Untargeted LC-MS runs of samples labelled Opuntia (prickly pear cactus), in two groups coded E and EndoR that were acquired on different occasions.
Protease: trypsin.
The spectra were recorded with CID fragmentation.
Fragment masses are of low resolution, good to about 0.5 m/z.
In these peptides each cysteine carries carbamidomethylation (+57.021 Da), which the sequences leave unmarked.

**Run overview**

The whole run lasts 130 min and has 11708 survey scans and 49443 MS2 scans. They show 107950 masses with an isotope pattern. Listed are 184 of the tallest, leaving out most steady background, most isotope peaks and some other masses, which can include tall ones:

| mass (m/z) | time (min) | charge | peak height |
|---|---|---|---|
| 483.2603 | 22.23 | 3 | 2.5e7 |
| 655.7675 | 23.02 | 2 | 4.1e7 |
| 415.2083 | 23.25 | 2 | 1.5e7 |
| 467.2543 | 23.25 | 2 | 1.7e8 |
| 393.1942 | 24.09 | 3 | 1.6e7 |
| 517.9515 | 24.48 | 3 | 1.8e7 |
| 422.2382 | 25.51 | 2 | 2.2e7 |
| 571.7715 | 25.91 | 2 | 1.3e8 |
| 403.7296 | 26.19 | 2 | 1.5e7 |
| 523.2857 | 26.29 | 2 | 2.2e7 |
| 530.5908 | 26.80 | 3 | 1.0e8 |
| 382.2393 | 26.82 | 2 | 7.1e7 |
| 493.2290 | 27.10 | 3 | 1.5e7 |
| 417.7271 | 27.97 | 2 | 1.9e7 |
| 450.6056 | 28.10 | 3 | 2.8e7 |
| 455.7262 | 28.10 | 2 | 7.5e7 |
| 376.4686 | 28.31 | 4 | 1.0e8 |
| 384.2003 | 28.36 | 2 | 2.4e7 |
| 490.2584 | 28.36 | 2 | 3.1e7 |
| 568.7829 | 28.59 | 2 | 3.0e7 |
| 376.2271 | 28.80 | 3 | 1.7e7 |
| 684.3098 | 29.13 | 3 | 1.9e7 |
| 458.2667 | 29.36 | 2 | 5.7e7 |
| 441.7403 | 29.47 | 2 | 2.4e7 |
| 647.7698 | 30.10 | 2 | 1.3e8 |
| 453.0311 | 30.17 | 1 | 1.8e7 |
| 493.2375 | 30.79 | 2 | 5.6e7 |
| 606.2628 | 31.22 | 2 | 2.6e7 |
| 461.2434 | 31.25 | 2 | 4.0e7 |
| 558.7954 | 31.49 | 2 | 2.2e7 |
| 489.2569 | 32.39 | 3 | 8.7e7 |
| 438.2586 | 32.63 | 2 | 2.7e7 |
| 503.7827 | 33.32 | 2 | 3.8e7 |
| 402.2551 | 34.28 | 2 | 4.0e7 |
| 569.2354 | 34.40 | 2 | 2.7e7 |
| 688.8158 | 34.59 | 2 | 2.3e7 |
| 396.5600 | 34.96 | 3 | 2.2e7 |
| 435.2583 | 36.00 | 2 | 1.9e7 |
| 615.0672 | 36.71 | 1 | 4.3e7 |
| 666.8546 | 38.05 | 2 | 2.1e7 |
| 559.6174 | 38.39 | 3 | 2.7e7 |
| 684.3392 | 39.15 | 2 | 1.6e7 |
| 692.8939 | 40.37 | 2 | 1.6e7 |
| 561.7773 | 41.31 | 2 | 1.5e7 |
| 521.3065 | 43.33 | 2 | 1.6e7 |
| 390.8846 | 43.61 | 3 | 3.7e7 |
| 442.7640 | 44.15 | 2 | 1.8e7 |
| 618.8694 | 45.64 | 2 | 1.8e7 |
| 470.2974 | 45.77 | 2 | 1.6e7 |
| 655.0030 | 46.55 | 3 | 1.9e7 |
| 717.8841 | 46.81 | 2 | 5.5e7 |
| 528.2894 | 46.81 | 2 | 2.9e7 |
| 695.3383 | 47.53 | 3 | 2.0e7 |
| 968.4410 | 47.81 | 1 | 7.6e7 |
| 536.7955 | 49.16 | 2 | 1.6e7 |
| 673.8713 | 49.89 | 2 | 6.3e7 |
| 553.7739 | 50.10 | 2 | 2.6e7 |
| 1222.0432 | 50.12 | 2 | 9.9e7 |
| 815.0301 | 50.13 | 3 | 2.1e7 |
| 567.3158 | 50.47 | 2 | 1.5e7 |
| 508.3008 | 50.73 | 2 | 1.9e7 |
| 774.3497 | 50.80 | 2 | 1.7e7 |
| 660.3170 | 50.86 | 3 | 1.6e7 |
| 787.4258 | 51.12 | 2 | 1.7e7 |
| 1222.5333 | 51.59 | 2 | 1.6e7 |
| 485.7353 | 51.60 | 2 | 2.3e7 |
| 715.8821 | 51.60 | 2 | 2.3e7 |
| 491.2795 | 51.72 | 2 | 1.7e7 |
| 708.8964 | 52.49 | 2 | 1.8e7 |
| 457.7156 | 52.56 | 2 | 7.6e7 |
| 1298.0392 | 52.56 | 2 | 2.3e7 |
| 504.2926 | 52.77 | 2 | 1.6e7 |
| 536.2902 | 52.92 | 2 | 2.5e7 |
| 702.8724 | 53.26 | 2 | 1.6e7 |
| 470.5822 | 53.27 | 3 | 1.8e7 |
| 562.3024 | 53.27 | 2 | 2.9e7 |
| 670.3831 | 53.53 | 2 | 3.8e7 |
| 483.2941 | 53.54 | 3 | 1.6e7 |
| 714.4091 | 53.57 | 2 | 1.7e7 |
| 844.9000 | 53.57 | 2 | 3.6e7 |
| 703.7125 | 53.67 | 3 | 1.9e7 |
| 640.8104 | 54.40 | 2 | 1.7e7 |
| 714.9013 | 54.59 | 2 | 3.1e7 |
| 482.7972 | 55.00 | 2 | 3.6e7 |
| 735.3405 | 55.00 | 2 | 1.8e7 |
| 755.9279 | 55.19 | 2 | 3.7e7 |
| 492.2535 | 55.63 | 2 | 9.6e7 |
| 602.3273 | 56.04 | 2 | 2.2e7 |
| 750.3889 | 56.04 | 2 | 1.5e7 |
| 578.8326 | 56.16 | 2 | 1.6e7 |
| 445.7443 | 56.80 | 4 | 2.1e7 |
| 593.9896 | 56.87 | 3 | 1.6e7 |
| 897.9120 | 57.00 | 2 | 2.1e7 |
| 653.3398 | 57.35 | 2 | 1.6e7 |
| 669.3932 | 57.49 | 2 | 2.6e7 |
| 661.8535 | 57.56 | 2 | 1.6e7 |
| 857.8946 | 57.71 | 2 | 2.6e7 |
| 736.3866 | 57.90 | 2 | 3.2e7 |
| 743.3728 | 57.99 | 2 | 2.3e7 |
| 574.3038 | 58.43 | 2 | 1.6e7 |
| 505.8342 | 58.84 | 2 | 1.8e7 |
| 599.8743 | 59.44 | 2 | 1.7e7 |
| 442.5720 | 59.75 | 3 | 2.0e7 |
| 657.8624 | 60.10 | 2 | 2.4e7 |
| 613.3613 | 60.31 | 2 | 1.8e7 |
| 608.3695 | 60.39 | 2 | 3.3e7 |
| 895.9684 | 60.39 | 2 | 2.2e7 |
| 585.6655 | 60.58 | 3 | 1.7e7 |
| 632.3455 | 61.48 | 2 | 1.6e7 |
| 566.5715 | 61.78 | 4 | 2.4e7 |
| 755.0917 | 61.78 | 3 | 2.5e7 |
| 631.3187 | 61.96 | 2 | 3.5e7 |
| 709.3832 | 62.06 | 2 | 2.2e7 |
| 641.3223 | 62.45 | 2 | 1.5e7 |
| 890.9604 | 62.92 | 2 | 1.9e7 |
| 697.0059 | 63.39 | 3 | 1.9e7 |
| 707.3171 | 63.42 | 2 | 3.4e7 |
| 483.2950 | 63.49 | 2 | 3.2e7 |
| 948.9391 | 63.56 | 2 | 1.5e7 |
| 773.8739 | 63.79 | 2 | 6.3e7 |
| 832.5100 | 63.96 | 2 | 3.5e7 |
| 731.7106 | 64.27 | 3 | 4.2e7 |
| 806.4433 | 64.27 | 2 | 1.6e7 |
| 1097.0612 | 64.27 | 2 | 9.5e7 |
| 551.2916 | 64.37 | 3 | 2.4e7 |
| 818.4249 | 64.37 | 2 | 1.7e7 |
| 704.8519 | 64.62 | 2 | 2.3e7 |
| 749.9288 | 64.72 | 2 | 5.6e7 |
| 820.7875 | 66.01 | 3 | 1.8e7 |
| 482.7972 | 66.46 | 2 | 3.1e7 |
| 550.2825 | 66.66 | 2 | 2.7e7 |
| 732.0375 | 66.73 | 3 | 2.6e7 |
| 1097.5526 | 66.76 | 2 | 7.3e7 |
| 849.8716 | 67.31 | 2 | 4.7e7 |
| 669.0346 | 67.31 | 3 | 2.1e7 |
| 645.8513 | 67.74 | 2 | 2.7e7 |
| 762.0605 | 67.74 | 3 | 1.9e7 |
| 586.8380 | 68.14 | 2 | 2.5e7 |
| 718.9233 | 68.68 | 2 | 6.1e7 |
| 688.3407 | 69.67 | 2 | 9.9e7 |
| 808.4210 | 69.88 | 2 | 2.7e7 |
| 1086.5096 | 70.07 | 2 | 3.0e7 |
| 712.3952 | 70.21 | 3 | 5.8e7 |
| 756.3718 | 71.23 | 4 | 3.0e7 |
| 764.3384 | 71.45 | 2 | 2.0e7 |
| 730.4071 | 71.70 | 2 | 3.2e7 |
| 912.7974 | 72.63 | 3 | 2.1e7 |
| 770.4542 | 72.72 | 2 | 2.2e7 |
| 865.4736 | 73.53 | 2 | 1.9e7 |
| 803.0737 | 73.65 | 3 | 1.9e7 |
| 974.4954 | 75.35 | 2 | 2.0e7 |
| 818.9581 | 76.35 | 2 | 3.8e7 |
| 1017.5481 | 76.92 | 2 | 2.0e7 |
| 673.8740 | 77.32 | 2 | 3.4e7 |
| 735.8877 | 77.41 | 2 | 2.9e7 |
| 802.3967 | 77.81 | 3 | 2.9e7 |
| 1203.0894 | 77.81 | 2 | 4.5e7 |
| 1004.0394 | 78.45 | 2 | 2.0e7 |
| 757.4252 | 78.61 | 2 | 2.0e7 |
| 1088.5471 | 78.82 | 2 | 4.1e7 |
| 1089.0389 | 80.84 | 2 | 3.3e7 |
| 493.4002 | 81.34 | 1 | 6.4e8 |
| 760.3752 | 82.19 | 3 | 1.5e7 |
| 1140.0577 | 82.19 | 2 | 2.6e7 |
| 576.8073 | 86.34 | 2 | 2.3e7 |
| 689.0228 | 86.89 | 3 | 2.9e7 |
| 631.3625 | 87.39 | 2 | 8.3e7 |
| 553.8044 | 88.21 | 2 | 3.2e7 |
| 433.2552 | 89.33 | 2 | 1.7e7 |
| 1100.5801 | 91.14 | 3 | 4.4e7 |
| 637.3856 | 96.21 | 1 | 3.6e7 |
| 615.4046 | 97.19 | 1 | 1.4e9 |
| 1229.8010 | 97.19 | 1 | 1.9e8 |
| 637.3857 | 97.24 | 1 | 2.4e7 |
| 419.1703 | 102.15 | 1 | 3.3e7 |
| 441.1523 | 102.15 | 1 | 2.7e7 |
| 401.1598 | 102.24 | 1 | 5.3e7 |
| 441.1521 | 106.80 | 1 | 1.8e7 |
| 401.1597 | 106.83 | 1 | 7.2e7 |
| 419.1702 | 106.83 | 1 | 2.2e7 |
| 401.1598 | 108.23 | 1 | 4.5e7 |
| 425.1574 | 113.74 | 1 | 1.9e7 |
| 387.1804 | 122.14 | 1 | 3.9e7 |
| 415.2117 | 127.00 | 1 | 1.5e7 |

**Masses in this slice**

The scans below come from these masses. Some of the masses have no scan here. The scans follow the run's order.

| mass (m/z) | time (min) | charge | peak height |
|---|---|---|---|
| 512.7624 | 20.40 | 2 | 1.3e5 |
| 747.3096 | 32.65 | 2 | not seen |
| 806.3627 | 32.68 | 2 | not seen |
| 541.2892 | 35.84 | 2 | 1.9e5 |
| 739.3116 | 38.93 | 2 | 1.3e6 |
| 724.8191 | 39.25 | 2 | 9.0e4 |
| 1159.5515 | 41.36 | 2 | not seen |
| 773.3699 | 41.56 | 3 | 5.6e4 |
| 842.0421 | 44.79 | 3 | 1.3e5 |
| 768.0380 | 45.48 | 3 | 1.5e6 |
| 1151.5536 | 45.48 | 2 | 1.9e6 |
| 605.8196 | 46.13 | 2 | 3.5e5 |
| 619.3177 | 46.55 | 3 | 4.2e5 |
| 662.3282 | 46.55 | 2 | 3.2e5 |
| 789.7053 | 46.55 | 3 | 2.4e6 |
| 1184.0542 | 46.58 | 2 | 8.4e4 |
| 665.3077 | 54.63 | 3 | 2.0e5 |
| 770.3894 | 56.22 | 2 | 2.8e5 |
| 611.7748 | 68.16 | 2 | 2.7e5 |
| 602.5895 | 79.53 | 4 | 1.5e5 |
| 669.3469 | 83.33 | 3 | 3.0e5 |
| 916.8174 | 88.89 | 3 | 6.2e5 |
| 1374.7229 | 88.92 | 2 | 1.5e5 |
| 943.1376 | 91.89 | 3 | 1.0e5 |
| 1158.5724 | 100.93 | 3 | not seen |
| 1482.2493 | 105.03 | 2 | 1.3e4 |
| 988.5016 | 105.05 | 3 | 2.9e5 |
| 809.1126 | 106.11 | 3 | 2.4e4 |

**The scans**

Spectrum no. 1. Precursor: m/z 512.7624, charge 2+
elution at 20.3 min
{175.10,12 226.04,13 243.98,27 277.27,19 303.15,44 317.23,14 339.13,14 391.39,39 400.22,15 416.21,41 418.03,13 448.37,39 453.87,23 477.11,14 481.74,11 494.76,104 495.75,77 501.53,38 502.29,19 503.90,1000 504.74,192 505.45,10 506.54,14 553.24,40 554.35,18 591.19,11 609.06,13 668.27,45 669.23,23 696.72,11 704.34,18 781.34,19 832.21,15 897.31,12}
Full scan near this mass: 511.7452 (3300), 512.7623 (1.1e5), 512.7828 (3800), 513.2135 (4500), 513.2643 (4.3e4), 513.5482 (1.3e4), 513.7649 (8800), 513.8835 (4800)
Peak identities: b2 243.98, y2 303.15, y6²⁺ 391.39, y3 416.21, y7²⁺ 448.37, parent-H2O²⁺ 503.90, y4 553.24, y4 isotope 554.35, y5 668.27, y5 isotope 669.23
Possible identities:
1. ENLDHLQR - high, 98%

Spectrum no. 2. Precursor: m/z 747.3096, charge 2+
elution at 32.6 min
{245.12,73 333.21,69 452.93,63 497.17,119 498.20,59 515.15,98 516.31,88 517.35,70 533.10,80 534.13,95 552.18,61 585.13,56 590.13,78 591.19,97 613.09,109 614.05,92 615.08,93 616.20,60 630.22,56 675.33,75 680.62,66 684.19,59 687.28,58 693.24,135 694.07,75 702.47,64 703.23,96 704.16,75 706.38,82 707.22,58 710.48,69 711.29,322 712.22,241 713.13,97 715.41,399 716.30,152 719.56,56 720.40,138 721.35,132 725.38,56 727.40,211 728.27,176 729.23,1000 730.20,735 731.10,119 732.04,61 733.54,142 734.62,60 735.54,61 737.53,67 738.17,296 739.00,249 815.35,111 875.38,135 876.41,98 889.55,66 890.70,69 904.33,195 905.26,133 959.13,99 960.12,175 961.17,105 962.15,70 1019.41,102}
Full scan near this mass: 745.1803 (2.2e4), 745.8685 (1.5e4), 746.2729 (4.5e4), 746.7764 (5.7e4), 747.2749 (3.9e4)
Peak identities: b2 245.12, y2 333.21, y7²⁺ 452.93, b5 590.13, y4 591.19, b6 687.28, y5 706.38, parent-H2O²⁺ 738.17, y7 904.33, y7 isotope 905.26, y8 1019.41
Possible identities:
1. M(+15.99)PTEDPTDEEWK - fairly high, 90%

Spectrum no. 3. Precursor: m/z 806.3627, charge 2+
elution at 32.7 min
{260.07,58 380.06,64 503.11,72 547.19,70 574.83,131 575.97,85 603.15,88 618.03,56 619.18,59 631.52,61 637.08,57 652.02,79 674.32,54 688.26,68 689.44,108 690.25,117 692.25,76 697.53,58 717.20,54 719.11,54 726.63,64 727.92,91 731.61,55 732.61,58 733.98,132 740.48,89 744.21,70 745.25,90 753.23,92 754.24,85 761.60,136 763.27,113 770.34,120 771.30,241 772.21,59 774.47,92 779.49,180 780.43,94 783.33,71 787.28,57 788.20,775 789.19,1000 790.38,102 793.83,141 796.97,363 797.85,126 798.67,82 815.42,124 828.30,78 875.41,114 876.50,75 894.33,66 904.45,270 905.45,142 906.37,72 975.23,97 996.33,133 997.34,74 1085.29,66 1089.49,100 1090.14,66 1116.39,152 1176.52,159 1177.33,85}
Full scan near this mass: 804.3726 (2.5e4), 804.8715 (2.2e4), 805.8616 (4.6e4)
Peak identities: y2 260.07, y4 503.11, b6-NH3 619.18, y6 688.26, b7-NH3 or y13²⁺ 690.25, y14²⁺ 740.48, parent-H2O²⁺ 796.97, y8 904.45, y8 isotope 905.45, y9 975.23, y10 1089.49, y11 1176.52, y11 isotope 1177.33
Possible identities:
1. MTAMSNATDNANELK at M+1 - high, 99%

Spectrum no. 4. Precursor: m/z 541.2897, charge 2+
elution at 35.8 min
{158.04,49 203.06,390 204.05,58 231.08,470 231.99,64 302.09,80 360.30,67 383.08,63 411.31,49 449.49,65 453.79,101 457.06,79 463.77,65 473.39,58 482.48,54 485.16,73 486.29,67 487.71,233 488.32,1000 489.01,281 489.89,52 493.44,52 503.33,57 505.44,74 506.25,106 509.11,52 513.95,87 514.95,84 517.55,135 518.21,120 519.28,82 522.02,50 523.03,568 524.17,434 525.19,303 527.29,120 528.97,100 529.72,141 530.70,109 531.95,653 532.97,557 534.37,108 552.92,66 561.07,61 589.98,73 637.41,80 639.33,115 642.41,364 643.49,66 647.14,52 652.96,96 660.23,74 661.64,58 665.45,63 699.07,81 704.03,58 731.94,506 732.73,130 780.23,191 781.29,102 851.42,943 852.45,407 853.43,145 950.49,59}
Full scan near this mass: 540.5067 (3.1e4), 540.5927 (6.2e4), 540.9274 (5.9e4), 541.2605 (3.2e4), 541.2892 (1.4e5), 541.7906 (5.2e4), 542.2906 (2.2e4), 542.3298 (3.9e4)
Peak identities: a2 203.06, b2 231.08, b3 302.09, y4 360.30, y5 473.39, parent-H2O²⁺ 531.95, y8 780.23, y8 isotope 781.29, y9 851.42, y9 isotope 852.45, y10 950.49
Possible identities:
1. MVAGSYIGGVK - very low, 35%

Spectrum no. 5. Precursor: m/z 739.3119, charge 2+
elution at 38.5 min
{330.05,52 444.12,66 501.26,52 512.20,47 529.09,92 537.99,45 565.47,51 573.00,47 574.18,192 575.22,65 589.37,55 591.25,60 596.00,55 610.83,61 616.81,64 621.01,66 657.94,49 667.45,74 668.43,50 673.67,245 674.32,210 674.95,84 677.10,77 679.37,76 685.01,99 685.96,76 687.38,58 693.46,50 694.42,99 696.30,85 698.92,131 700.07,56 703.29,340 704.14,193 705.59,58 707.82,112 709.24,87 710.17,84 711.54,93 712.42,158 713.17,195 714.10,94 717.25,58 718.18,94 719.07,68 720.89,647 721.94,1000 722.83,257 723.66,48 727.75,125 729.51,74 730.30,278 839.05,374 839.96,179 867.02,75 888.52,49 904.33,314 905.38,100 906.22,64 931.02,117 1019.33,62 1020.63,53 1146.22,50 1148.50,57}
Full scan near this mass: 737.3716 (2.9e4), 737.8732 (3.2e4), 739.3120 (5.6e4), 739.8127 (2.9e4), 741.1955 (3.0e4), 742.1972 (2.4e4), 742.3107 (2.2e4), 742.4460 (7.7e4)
Relative to scan 2, the neutral mass is about 16.00 Da lighter. Recurring here: scan 2's y4, y7 and y8. Moved by the same mass: that scan's b5 to 574.18.
Peak identities: b3 330.05, b5 574.18, b5 isotope 575.22, y4 591.25, y11²⁺ 673.67, parent-H2O²⁺ 730.30, y7 904.33, y7 isotope 905.38, y8 1019.33, y9 1148.50
Possible identities:
1. MPTEDPTDEEWK - fairly high, 90%

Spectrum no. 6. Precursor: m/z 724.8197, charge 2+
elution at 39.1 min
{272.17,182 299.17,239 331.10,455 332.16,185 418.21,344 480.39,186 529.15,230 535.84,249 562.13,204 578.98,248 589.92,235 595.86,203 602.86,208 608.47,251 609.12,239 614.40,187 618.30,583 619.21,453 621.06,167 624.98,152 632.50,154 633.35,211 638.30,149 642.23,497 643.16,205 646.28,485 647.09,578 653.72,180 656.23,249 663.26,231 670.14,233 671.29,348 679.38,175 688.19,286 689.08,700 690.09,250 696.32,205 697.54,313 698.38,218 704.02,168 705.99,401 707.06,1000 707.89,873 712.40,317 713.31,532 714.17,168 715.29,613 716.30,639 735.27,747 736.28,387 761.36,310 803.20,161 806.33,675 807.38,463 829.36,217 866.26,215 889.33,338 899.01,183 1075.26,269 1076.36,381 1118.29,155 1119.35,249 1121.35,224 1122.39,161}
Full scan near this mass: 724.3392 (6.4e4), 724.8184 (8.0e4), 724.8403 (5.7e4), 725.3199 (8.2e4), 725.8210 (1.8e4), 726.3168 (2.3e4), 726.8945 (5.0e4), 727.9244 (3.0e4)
Peak identities: y3 331.10, y4 418.21, y10²⁺ 618.30, y6 646.28, b5-H2O 670.14, b5-NH3 671.29, b5 688.19, y7 761.36, b6 803.20, y8 889.33, b9 1118.29
Possible identities:
1. VNCWQDPMSPSK - high, 99%

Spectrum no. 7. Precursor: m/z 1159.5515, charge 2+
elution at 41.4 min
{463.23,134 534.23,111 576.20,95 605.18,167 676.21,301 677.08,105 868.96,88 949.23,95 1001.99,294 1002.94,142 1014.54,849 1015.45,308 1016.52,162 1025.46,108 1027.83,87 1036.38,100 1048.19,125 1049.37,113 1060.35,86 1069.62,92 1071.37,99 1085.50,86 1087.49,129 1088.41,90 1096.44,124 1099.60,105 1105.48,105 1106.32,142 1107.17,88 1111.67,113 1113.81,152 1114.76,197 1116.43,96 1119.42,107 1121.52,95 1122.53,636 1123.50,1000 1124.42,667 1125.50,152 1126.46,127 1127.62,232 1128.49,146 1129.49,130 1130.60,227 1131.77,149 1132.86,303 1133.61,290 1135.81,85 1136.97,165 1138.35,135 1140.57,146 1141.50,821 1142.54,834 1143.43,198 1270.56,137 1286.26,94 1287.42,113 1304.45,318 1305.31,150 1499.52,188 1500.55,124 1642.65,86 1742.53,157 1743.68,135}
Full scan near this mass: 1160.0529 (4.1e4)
Peak identities: y5 463.23, y6 534.23, b5 576.20, y7 605.18, y8 676.21, y8 isotope 677.08, y11 1014.54, y11 isotope 1015.45, y22²⁺ 1036.38, b11 1048.19, y12 1142.54, y12 isotope 1143.43, y13 1270.56, b13-H2O 1286.26, b13-NH3 1287.42, b13 1304.45, b13 isotope 1305.31, y16 1499.52, y16 isotope 1500.55, b16 1642.65, y19 1742.53, y19 isotope 1743.68
Possible identities:
1. M(+15.99)VSIEGGEGGDQQPQIAAAATSGK - fairly high, 90%

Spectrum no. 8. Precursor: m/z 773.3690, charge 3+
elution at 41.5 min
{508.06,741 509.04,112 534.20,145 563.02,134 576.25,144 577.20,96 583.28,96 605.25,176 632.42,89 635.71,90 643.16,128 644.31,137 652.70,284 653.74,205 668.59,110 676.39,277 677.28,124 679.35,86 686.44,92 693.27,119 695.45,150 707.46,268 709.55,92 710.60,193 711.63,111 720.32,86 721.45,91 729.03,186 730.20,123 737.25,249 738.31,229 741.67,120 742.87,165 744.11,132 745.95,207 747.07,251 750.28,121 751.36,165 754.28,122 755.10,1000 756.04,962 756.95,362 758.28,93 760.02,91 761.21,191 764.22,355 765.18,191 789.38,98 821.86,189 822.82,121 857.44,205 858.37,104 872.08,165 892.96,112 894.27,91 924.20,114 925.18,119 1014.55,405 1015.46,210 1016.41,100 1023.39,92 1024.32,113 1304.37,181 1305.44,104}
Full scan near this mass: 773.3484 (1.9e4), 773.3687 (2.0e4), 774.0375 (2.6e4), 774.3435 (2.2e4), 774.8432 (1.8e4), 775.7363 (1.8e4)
Same neutral mass as scan 7, at another charge and at about the same time. Recurring here: that scan's b5, b13, y6, y7, y8 and y11.
Peak identities: y11²⁺ 508.06, y6 534.20, b5 576.25, y7 605.25, b13²⁺ 652.70, y8 676.39, y8 isotope 677.28, y14²⁺ 693.27, y16²⁺ 750.28, y9 789.38, b16²⁺ 821.86, b17²⁺ 857.44, y19²⁺ 872.08, b18²⁺ 892.96, y11 1014.55, y11 isotope 1015.46, b13 1304.37, b13 isotope 1305.44
Possible identities:
1. M(+15.99)VSIEGGEGGDQQPQIAAAATSGK - fairly high, 90%

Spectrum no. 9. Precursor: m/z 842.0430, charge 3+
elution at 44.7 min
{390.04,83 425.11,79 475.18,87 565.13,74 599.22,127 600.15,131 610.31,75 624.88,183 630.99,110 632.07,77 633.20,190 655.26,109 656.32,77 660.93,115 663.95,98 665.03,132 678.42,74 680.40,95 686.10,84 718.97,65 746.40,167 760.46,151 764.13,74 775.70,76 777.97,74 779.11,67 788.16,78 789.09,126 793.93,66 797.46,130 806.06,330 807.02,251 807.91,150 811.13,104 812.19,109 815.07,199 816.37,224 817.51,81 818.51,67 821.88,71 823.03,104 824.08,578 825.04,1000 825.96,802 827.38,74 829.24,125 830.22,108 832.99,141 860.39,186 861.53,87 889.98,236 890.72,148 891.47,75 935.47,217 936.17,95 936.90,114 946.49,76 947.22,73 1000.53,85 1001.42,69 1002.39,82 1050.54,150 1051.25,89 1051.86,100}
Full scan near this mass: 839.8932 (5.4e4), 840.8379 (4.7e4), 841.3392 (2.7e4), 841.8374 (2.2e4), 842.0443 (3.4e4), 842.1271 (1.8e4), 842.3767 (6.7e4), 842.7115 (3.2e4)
Peak identities: b4 425.11, y11²⁺ 610.31, y6 633.20, b6 655.26, y12²⁺ 660.93, y7 746.40, b13²⁺ 797.46, b15²⁺ 889.98, y16²⁺ 935.47, b16²⁺ 946.49, y18²⁺ 1050.54
Possible identities:
1. IDPVTECCTQTCQNAISEAAQK - fairly high, 90%

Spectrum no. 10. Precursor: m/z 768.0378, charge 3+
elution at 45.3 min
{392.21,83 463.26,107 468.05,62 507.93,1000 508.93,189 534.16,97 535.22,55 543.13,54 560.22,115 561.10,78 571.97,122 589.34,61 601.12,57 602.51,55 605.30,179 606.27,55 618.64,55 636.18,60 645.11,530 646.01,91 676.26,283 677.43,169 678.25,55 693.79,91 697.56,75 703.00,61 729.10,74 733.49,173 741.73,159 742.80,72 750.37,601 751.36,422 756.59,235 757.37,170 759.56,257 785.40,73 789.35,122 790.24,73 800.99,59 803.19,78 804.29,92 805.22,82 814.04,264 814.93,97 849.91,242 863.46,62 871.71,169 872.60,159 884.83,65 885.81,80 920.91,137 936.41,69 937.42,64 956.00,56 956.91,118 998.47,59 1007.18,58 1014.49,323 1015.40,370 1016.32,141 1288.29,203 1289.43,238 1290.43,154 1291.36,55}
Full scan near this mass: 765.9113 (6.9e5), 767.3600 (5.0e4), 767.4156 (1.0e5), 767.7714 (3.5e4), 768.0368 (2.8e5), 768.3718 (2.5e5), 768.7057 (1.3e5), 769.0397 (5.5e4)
Against scan 8, this peptide measures about 15.99 Da lighter. The peaks in common include that scan's y6, y7, y8, y9, y11, y11²⁺, y16²⁺ and y19²⁺. Moved by the same mass, divided by the ion's charge: that scan's b5 to 560.22, b13²⁺ to 645.11, b16²⁺ to 814.04, b18²⁺ to 884.83.
Peak identities: y4 392.21, y5 463.26, y11²⁺ 507.93, y6 534.16, b5 560.22, y12²⁺ 571.97, y7 605.30, y7 isotope 606.27, b13²⁺ 645.11, y8 676.26, y14²⁺ or b14²⁺ 693.79, y16²⁺ 750.37, y9 789.35, y9 isotope 790.24, b8 803.19, b16²⁺ 814.04, y19²⁺ 871.71, b18²⁺ 884.83, b19²⁺ 920.91, y20²⁺ 936.41, b20²⁺ 956.00, y11 1014.49
Possible identities:
1. MVSIEGGEGGDQQPQIAAAATSGK - high, 99%

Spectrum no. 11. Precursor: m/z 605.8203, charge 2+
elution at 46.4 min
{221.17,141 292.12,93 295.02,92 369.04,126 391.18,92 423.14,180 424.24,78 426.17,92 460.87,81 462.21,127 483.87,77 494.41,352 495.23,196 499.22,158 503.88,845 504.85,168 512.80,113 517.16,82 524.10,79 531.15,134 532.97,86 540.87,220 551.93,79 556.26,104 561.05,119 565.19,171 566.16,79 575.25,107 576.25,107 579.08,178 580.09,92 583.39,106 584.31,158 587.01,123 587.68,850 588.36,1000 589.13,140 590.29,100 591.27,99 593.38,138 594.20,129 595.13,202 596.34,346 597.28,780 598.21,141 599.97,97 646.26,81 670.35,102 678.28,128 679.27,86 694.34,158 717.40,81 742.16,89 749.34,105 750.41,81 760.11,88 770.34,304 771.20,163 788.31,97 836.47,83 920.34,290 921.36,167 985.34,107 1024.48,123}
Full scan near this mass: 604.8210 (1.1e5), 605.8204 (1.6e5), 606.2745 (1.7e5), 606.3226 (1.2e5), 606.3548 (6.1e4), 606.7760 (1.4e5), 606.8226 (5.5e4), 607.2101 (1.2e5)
Peak identities: y3 423.14, b5 462.21, y4 494.41, y10-H2O²⁺ 503.88, y10²⁺ 512.80, y11²⁺ 556.26, y5 565.19, y5 isotope 566.16, parent-H2O²⁺ 596.34, b7 646.26, y6 678.28, b8 717.40, y7 749.34, b9-H2O 770.34, b9-H2O isotope 771.20, b9 788.31, y8 836.47, y10 1024.48
Possible identities:
1. VSTSSALAAFEK - high, 99%

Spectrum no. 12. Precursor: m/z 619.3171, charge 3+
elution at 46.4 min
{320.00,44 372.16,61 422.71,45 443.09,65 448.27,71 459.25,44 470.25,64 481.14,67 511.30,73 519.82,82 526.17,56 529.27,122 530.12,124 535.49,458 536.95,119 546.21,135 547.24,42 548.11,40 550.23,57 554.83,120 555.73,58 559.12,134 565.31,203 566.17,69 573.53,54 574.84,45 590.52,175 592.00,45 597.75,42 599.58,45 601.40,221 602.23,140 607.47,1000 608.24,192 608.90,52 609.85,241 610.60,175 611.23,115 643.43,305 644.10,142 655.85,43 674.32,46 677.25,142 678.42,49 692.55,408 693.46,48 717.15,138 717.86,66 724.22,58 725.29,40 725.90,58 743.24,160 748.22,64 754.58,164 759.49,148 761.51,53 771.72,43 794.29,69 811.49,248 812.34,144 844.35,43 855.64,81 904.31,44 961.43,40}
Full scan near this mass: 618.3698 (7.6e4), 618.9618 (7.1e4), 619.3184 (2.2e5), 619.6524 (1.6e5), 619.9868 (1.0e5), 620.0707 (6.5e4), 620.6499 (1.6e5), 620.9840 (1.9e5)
Peak identities: y8²⁺ 448.27, y4 459.25, y5-NH3 529.27, y15-H2O³⁺ 535.49, y5 546.21, y5 isotope 547.24, b10²⁺ 554.83, b11²⁺ 590.52, b12²⁺ 655.85, y6 677.25, y6 isotope 678.42, b7-H2O 759.49, y15²⁺ 811.49, b16²⁺ 855.64, b9 961.43
Possible identities:
1. FSTSTRPAIFAMSNPTK - high, 99%

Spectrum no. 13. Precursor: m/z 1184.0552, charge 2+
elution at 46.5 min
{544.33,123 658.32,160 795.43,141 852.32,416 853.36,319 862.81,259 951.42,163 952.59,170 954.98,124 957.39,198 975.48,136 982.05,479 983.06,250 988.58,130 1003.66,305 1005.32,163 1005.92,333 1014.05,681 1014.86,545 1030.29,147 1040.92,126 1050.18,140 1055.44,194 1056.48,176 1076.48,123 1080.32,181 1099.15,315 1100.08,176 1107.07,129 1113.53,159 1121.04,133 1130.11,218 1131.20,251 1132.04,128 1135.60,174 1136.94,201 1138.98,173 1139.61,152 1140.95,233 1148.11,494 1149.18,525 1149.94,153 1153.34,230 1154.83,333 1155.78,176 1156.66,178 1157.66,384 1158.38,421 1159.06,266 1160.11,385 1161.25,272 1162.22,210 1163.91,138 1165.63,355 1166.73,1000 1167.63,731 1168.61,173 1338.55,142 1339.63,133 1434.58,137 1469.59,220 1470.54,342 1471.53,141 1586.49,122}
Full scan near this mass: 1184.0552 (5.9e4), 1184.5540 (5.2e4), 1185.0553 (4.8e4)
Peak identities: y6 544.33, y7 658.32, y8 795.43, y9 852.32, y10 951.42, y20²⁺ 1014.05, y11 1080.32, y22²⁺ 1099.15, y12 1167.63, y12 isotope 1168.61, y14 1338.55, y14 isotope 1339.63, y15 1469.59
Possible identities:
1. AVGLPTEDDMGNSEVGHNALGAGR - high, 99%

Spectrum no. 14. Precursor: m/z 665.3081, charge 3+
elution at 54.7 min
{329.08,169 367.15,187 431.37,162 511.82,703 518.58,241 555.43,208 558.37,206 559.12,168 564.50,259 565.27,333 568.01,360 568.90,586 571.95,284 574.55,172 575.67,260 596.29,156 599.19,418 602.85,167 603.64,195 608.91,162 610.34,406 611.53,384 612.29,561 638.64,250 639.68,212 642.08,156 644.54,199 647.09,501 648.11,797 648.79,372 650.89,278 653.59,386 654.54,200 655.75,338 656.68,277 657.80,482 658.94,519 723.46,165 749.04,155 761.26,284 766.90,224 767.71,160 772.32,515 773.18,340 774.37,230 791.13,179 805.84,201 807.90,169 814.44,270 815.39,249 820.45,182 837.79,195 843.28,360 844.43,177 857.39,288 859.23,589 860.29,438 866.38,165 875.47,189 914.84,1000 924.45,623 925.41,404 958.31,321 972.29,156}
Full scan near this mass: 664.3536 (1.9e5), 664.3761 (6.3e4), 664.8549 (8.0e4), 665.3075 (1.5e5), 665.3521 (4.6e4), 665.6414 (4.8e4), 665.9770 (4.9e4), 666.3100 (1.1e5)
Peak identities: y3 367.15, b11²⁺ 511.82, b12²⁺ 568.01, b13²⁺ 612.29, b15²⁺ 749.04, y6 772.32, b16²⁺ 814.44, b17²⁺ 843.28, y7 859.23, b18²⁺ 924.45, y8 972.29
Possible identities:
1. AVHSGADLEAAISNCMGYK - high, 98%

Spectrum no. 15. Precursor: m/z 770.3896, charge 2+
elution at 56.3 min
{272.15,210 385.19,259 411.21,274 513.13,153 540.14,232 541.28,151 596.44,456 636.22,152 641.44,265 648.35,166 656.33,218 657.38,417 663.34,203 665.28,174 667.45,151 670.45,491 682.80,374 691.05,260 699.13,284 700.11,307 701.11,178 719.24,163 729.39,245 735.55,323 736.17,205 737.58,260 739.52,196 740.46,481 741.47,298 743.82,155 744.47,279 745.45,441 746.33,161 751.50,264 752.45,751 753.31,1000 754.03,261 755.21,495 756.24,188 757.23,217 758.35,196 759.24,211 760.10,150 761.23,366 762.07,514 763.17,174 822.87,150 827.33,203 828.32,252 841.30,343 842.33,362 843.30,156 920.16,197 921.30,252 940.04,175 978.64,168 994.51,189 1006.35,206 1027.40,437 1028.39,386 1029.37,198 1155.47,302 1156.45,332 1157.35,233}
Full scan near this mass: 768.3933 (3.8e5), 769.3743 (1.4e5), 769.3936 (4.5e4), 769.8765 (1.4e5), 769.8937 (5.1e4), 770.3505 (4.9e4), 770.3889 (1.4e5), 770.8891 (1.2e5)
Peak identities: b3 272.15, b4 385.19, y3 411.21, b5 513.13, y4 540.14, y5-NH3 636.22, y11²⁺ 670.45, b6 699.13, y6 740.46, y6 isotope 741.47, parent-H2O²⁺ 761.23, y7 841.30, y8 1027.40, y9 1155.47
Possible identities:
1. AEAIQWTSLEYTK - high, 99%

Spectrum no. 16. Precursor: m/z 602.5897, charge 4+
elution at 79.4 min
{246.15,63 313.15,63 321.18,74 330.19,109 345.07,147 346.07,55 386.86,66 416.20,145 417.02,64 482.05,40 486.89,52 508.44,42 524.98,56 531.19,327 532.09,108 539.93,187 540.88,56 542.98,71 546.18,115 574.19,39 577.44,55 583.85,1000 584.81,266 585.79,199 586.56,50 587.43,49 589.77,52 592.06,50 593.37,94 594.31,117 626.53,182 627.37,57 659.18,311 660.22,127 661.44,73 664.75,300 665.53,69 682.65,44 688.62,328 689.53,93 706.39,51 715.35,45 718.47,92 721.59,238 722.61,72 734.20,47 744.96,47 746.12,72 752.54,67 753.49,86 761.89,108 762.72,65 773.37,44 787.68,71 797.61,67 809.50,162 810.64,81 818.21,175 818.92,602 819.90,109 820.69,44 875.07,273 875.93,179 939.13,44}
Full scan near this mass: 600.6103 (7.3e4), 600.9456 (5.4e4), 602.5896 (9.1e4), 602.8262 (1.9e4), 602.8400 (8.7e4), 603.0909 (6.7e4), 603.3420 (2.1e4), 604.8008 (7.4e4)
Peak identities: y2 246.15, y6²⁺ 330.19, y3 345.07, y4 416.20, y5 531.19, y5 isotope 532.09, b14³⁺ 546.18, b15³⁺ 583.85, b16³⁺ 626.53, y6 659.18, y6 isotope 660.22, b17³⁺ 664.75, b18³⁺ 688.62, b12²⁺ 718.47, y13²⁺ or b19³⁺ 721.59, b13²⁺ 761.89, b14-H2O²⁺ 809.50, b14²⁺ 818.92, b15²⁺ 875.07, b16²⁺ 939.13
Possible identities:
1. KLLEPFTHDQLLSLLQDAVAR - high, 99%

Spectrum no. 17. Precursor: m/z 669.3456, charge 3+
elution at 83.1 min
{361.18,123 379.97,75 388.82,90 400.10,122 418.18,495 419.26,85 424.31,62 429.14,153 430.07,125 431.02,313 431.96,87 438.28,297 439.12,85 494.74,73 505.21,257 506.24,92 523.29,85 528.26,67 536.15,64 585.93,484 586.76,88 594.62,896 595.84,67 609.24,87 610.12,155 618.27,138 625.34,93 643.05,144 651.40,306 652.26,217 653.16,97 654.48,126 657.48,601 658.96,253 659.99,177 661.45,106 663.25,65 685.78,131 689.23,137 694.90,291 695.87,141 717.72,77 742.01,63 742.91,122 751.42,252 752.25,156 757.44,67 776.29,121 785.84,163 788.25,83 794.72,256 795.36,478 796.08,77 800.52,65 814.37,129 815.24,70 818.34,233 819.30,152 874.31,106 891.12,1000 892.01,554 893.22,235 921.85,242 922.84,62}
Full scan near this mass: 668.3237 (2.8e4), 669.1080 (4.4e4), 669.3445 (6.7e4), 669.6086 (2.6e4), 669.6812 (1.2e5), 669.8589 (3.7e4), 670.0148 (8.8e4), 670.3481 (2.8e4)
Peak identities: y3 361.18, y4 418.18, y4 isotope 419.26, b9²⁺ 494.74, y5 505.21, y5 isotope 506.24, b5 528.26, b10-H2O²⁺ 536.15, b11-H2O²⁺ 585.93, b11²⁺ 594.62, y12²⁺ 610.12, y6 618.27, y7 689.23, b13²⁺ 694.90, b14²⁺ 751.42, b7 788.25, b15²⁺ 795.36, y8-H2O 800.52, y8 818.34, y8 isotope 819.30
Possible identities:
1. HGSDMFLLSTVEALSGTIK - high, 99%

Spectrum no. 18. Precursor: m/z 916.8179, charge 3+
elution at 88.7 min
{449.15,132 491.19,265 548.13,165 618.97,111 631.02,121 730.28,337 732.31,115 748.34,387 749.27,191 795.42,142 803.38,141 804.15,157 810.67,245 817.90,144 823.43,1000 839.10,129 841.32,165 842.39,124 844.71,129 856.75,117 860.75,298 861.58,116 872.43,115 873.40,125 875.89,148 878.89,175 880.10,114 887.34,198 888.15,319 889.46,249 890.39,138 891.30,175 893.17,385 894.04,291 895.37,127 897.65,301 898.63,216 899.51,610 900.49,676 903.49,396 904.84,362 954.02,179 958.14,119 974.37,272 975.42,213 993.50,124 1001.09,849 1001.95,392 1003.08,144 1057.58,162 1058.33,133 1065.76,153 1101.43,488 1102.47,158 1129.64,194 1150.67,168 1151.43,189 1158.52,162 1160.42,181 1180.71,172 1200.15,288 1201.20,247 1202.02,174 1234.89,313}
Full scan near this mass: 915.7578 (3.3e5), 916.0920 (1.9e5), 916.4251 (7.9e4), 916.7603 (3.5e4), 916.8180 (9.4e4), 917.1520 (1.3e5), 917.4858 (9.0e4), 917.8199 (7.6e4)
Peak identities: b3 449.15, y5 491.19, b4 548.13, b6-H2O 730.28, y7 732.31, b6 748.34, b6 isotope 749.27, y16²⁺ 839.10, b16²⁺ 888.15, y9 974.37, y9 isotope 975.42, y19²⁺ 1001.09, y20²⁺ 1057.58, b19²⁺ 1065.76, y21²⁺ 1101.43, b20²⁺ 1129.64, y22²⁺ 1150.67, y10 1160.42, y23²⁺ 1200.15
Possible identities:
1. YWVVSLPVQTSGSALWNQLQGSISK - high, 99%

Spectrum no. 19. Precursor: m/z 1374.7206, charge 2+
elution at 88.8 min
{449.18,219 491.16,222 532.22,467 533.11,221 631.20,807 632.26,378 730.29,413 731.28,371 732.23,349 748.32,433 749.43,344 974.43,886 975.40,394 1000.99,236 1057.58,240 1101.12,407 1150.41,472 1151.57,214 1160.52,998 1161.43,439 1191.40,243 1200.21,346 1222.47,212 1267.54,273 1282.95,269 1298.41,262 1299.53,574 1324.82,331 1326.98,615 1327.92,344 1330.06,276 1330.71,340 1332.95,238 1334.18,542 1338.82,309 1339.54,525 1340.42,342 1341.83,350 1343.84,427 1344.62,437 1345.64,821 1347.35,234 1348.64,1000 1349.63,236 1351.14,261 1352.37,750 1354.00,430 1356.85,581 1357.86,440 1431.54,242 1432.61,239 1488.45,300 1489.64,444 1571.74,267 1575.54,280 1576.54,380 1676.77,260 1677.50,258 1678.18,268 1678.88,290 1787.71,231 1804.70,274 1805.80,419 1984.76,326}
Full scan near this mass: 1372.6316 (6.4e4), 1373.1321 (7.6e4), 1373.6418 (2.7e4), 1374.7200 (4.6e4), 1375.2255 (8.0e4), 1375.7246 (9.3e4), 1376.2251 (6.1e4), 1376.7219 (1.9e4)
Same neutral mass as scan 18, at another charge and at about the same time. Shared peaks include that scan's y5, y9, y10, y19²⁺, y20²⁺, y21²⁺, y22²⁺ and y23²⁺.
Peak identities: b3 449.18, y5 491.16, b6-H2O 730.29, b6 748.32, y9 974.43, y9 isotope 975.40, y19²⁺ 1000.99, y20²⁺ 1057.58, y21²⁺ 1101.12, y22²⁺ 1150.41, y10 1160.52, y10 isotope 1161.43, y23²⁺ 1200.21, y12 1344.62, y13 1431.54, y13 isotope 1432.61, y14 1488.45, b15-NH3 1571.74, y15 1575.54, y16 1676.77, y17-NH3 1787.71, y17 1804.70
Possible identities:
1. YWVVSLPVQTSGSALWNQLQGSISK - high, 99%

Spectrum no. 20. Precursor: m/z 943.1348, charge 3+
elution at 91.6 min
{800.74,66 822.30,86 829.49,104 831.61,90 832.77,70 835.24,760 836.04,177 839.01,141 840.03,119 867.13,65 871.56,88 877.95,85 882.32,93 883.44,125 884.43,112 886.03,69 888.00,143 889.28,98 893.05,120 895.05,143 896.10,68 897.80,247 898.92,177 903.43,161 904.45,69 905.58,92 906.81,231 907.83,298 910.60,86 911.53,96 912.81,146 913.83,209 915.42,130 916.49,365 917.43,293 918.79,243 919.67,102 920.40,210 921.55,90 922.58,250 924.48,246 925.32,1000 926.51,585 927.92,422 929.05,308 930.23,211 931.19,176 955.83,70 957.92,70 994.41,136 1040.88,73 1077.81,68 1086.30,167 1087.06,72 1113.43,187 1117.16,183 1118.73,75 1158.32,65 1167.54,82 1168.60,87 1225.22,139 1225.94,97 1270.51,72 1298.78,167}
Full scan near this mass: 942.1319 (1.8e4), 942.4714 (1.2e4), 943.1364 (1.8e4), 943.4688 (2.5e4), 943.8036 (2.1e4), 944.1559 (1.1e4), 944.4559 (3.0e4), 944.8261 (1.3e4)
Peak identities: y15²⁺ 835.24, b16²⁺ 871.56, y9 1086.30, b21²⁺ 1167.54, b22²⁺ 1225.22, y11 1270.51, b23²⁺ 1298.78
Possible identities:
1. SVLGWKPEFDLVEGLADSYNLDFGR - fairly high, 85%

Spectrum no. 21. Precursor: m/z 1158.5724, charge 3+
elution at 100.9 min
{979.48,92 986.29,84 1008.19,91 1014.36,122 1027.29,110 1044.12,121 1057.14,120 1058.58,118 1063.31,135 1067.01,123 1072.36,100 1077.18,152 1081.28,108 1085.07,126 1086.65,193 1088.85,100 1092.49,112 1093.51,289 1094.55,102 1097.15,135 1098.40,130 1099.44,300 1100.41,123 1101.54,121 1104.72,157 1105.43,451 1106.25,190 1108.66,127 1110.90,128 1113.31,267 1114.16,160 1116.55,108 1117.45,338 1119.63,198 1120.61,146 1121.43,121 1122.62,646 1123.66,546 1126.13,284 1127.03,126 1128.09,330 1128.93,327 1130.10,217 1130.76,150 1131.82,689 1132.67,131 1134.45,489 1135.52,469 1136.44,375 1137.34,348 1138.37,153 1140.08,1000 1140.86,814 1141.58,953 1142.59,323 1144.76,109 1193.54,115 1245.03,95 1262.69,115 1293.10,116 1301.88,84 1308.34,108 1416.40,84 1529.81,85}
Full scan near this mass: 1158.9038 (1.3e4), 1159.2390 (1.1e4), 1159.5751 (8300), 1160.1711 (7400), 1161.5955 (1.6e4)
Peak identities: none
Possible identities: no peptide assigned

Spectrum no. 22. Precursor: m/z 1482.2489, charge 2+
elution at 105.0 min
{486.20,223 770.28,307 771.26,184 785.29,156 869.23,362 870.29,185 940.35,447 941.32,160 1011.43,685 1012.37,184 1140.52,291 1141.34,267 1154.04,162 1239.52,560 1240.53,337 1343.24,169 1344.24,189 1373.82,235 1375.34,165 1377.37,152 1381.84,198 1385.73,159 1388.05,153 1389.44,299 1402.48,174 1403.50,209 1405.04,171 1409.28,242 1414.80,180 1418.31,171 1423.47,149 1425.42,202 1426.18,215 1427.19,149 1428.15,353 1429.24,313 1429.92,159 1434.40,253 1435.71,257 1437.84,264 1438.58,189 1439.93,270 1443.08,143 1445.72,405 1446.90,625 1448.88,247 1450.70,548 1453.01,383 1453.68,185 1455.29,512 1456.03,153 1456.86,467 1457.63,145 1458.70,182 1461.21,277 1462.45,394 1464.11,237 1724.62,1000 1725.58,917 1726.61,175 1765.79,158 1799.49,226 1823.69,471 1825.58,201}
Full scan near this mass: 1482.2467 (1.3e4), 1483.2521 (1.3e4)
Peak identities: y6 486.20, b7 770.28, b7 isotope 771.26, y10 785.29, b8 869.23, b8 isotope 870.29, b9 940.35, b9 isotope 941.32, b10 1011.43, b10 isotope 1012.37, b11 1140.52, y25²⁺ 1154.04, b12 1239.52, b12 isotope 1240.53, y15 1344.24, b14 1435.71, y19 1724.62, y19 isotope 1725.58, y20 1823.69
Possible identities:
1. (+42.01)-AATEELIVAAEVPVALAEETEAGGNPGAGGK - fairly high, 90%

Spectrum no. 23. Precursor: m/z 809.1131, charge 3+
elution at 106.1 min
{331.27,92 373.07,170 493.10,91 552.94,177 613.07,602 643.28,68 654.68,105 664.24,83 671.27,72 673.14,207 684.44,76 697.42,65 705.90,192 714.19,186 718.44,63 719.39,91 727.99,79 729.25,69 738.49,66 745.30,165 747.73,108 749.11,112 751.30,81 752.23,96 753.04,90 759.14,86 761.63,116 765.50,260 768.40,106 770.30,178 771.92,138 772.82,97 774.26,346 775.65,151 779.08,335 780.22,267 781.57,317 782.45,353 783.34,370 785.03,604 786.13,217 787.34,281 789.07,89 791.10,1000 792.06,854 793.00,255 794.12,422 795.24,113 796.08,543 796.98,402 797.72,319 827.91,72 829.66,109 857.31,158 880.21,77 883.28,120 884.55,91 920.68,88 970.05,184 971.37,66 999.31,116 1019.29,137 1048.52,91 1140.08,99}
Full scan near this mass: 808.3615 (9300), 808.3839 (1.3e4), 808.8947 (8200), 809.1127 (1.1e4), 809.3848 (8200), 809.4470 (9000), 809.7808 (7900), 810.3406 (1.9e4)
Peak identities: y3 331.27, b14²⁺ 664.24, b15-H2O²⁺ 719.39, b8 729.25, y8-H2O 768.40, y16²⁺ or b16²⁺ 785.03, b9 or y9 857.31, y18²⁺ 884.55, b19²⁺ 920.68, b20²⁺ 970.05, b24²⁺ 1140.08
Possible identities:
1. LGASTVEAQEGVAIEIAEAVVGALK - low, 40%

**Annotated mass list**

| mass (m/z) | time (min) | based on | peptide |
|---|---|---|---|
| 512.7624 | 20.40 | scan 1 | ENLDHLQR |
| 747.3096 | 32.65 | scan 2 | M(+15.99)PTEDPTDEEWK |
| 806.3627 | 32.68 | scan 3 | MTAMSNATDNANELK at M+1 |
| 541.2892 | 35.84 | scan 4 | MVAGSYIGGVK (only a guess) |
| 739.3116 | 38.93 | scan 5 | MPTEDPTDEEWK |
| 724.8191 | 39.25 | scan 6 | VNCWQDPMSPSK |
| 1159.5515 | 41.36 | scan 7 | M(+15.99)VSIEGGEGGDQQPQIAAAATSGK |
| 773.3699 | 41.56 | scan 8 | M(+15.99)VSIEGGEGGDQQPQIAAAATSGK |
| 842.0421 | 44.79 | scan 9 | IDPVTECCTQTCQNAISEAAQK |
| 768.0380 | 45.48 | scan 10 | MVSIEGGEGGDQQPQIAAAATSGK |
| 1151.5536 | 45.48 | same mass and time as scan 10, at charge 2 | MVSIEGGEGGDQQPQIAAAATSGK |
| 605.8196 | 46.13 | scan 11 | VSTSSALAAFEK |
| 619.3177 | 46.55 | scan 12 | FSTSTRPAIFAMSNPTK |
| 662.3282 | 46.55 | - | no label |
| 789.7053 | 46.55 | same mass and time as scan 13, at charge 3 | AVGLPTEDDMGNSEVGHNALGAGR |
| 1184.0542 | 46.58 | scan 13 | AVGLPTEDDMGNSEVGHNALGAGR |
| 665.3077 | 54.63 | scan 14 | AVHSGADLEAAISNCMGYK |
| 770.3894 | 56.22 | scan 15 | AEAIQWTSLEYTK |
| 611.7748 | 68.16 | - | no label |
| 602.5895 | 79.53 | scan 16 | KLLEPFTHDQLLSLLQDAVAR |
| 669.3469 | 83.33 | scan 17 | HGSDMFLLSTVEALSGTIK |
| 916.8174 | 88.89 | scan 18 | YWVVSLPVQTSGSALWNQLQGSISK |
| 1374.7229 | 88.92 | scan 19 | YWVVSLPVQTSGSALWNQLQGSISK |
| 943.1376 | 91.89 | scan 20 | SVLGWKPEFDLVEGLADSYNLDFGR |
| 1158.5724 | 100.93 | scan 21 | no label |
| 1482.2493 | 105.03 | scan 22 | (+42.01)-AATEELIVAAEVPVALAEETEAGGNPGAGGK |
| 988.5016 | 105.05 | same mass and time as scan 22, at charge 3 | (+42.01)-AATEELIVAAEVPVALAEETEAGGNPGAGGK |
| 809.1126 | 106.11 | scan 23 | LGASTVEAQEGVAIEIAEAVVGALK (only a guess) |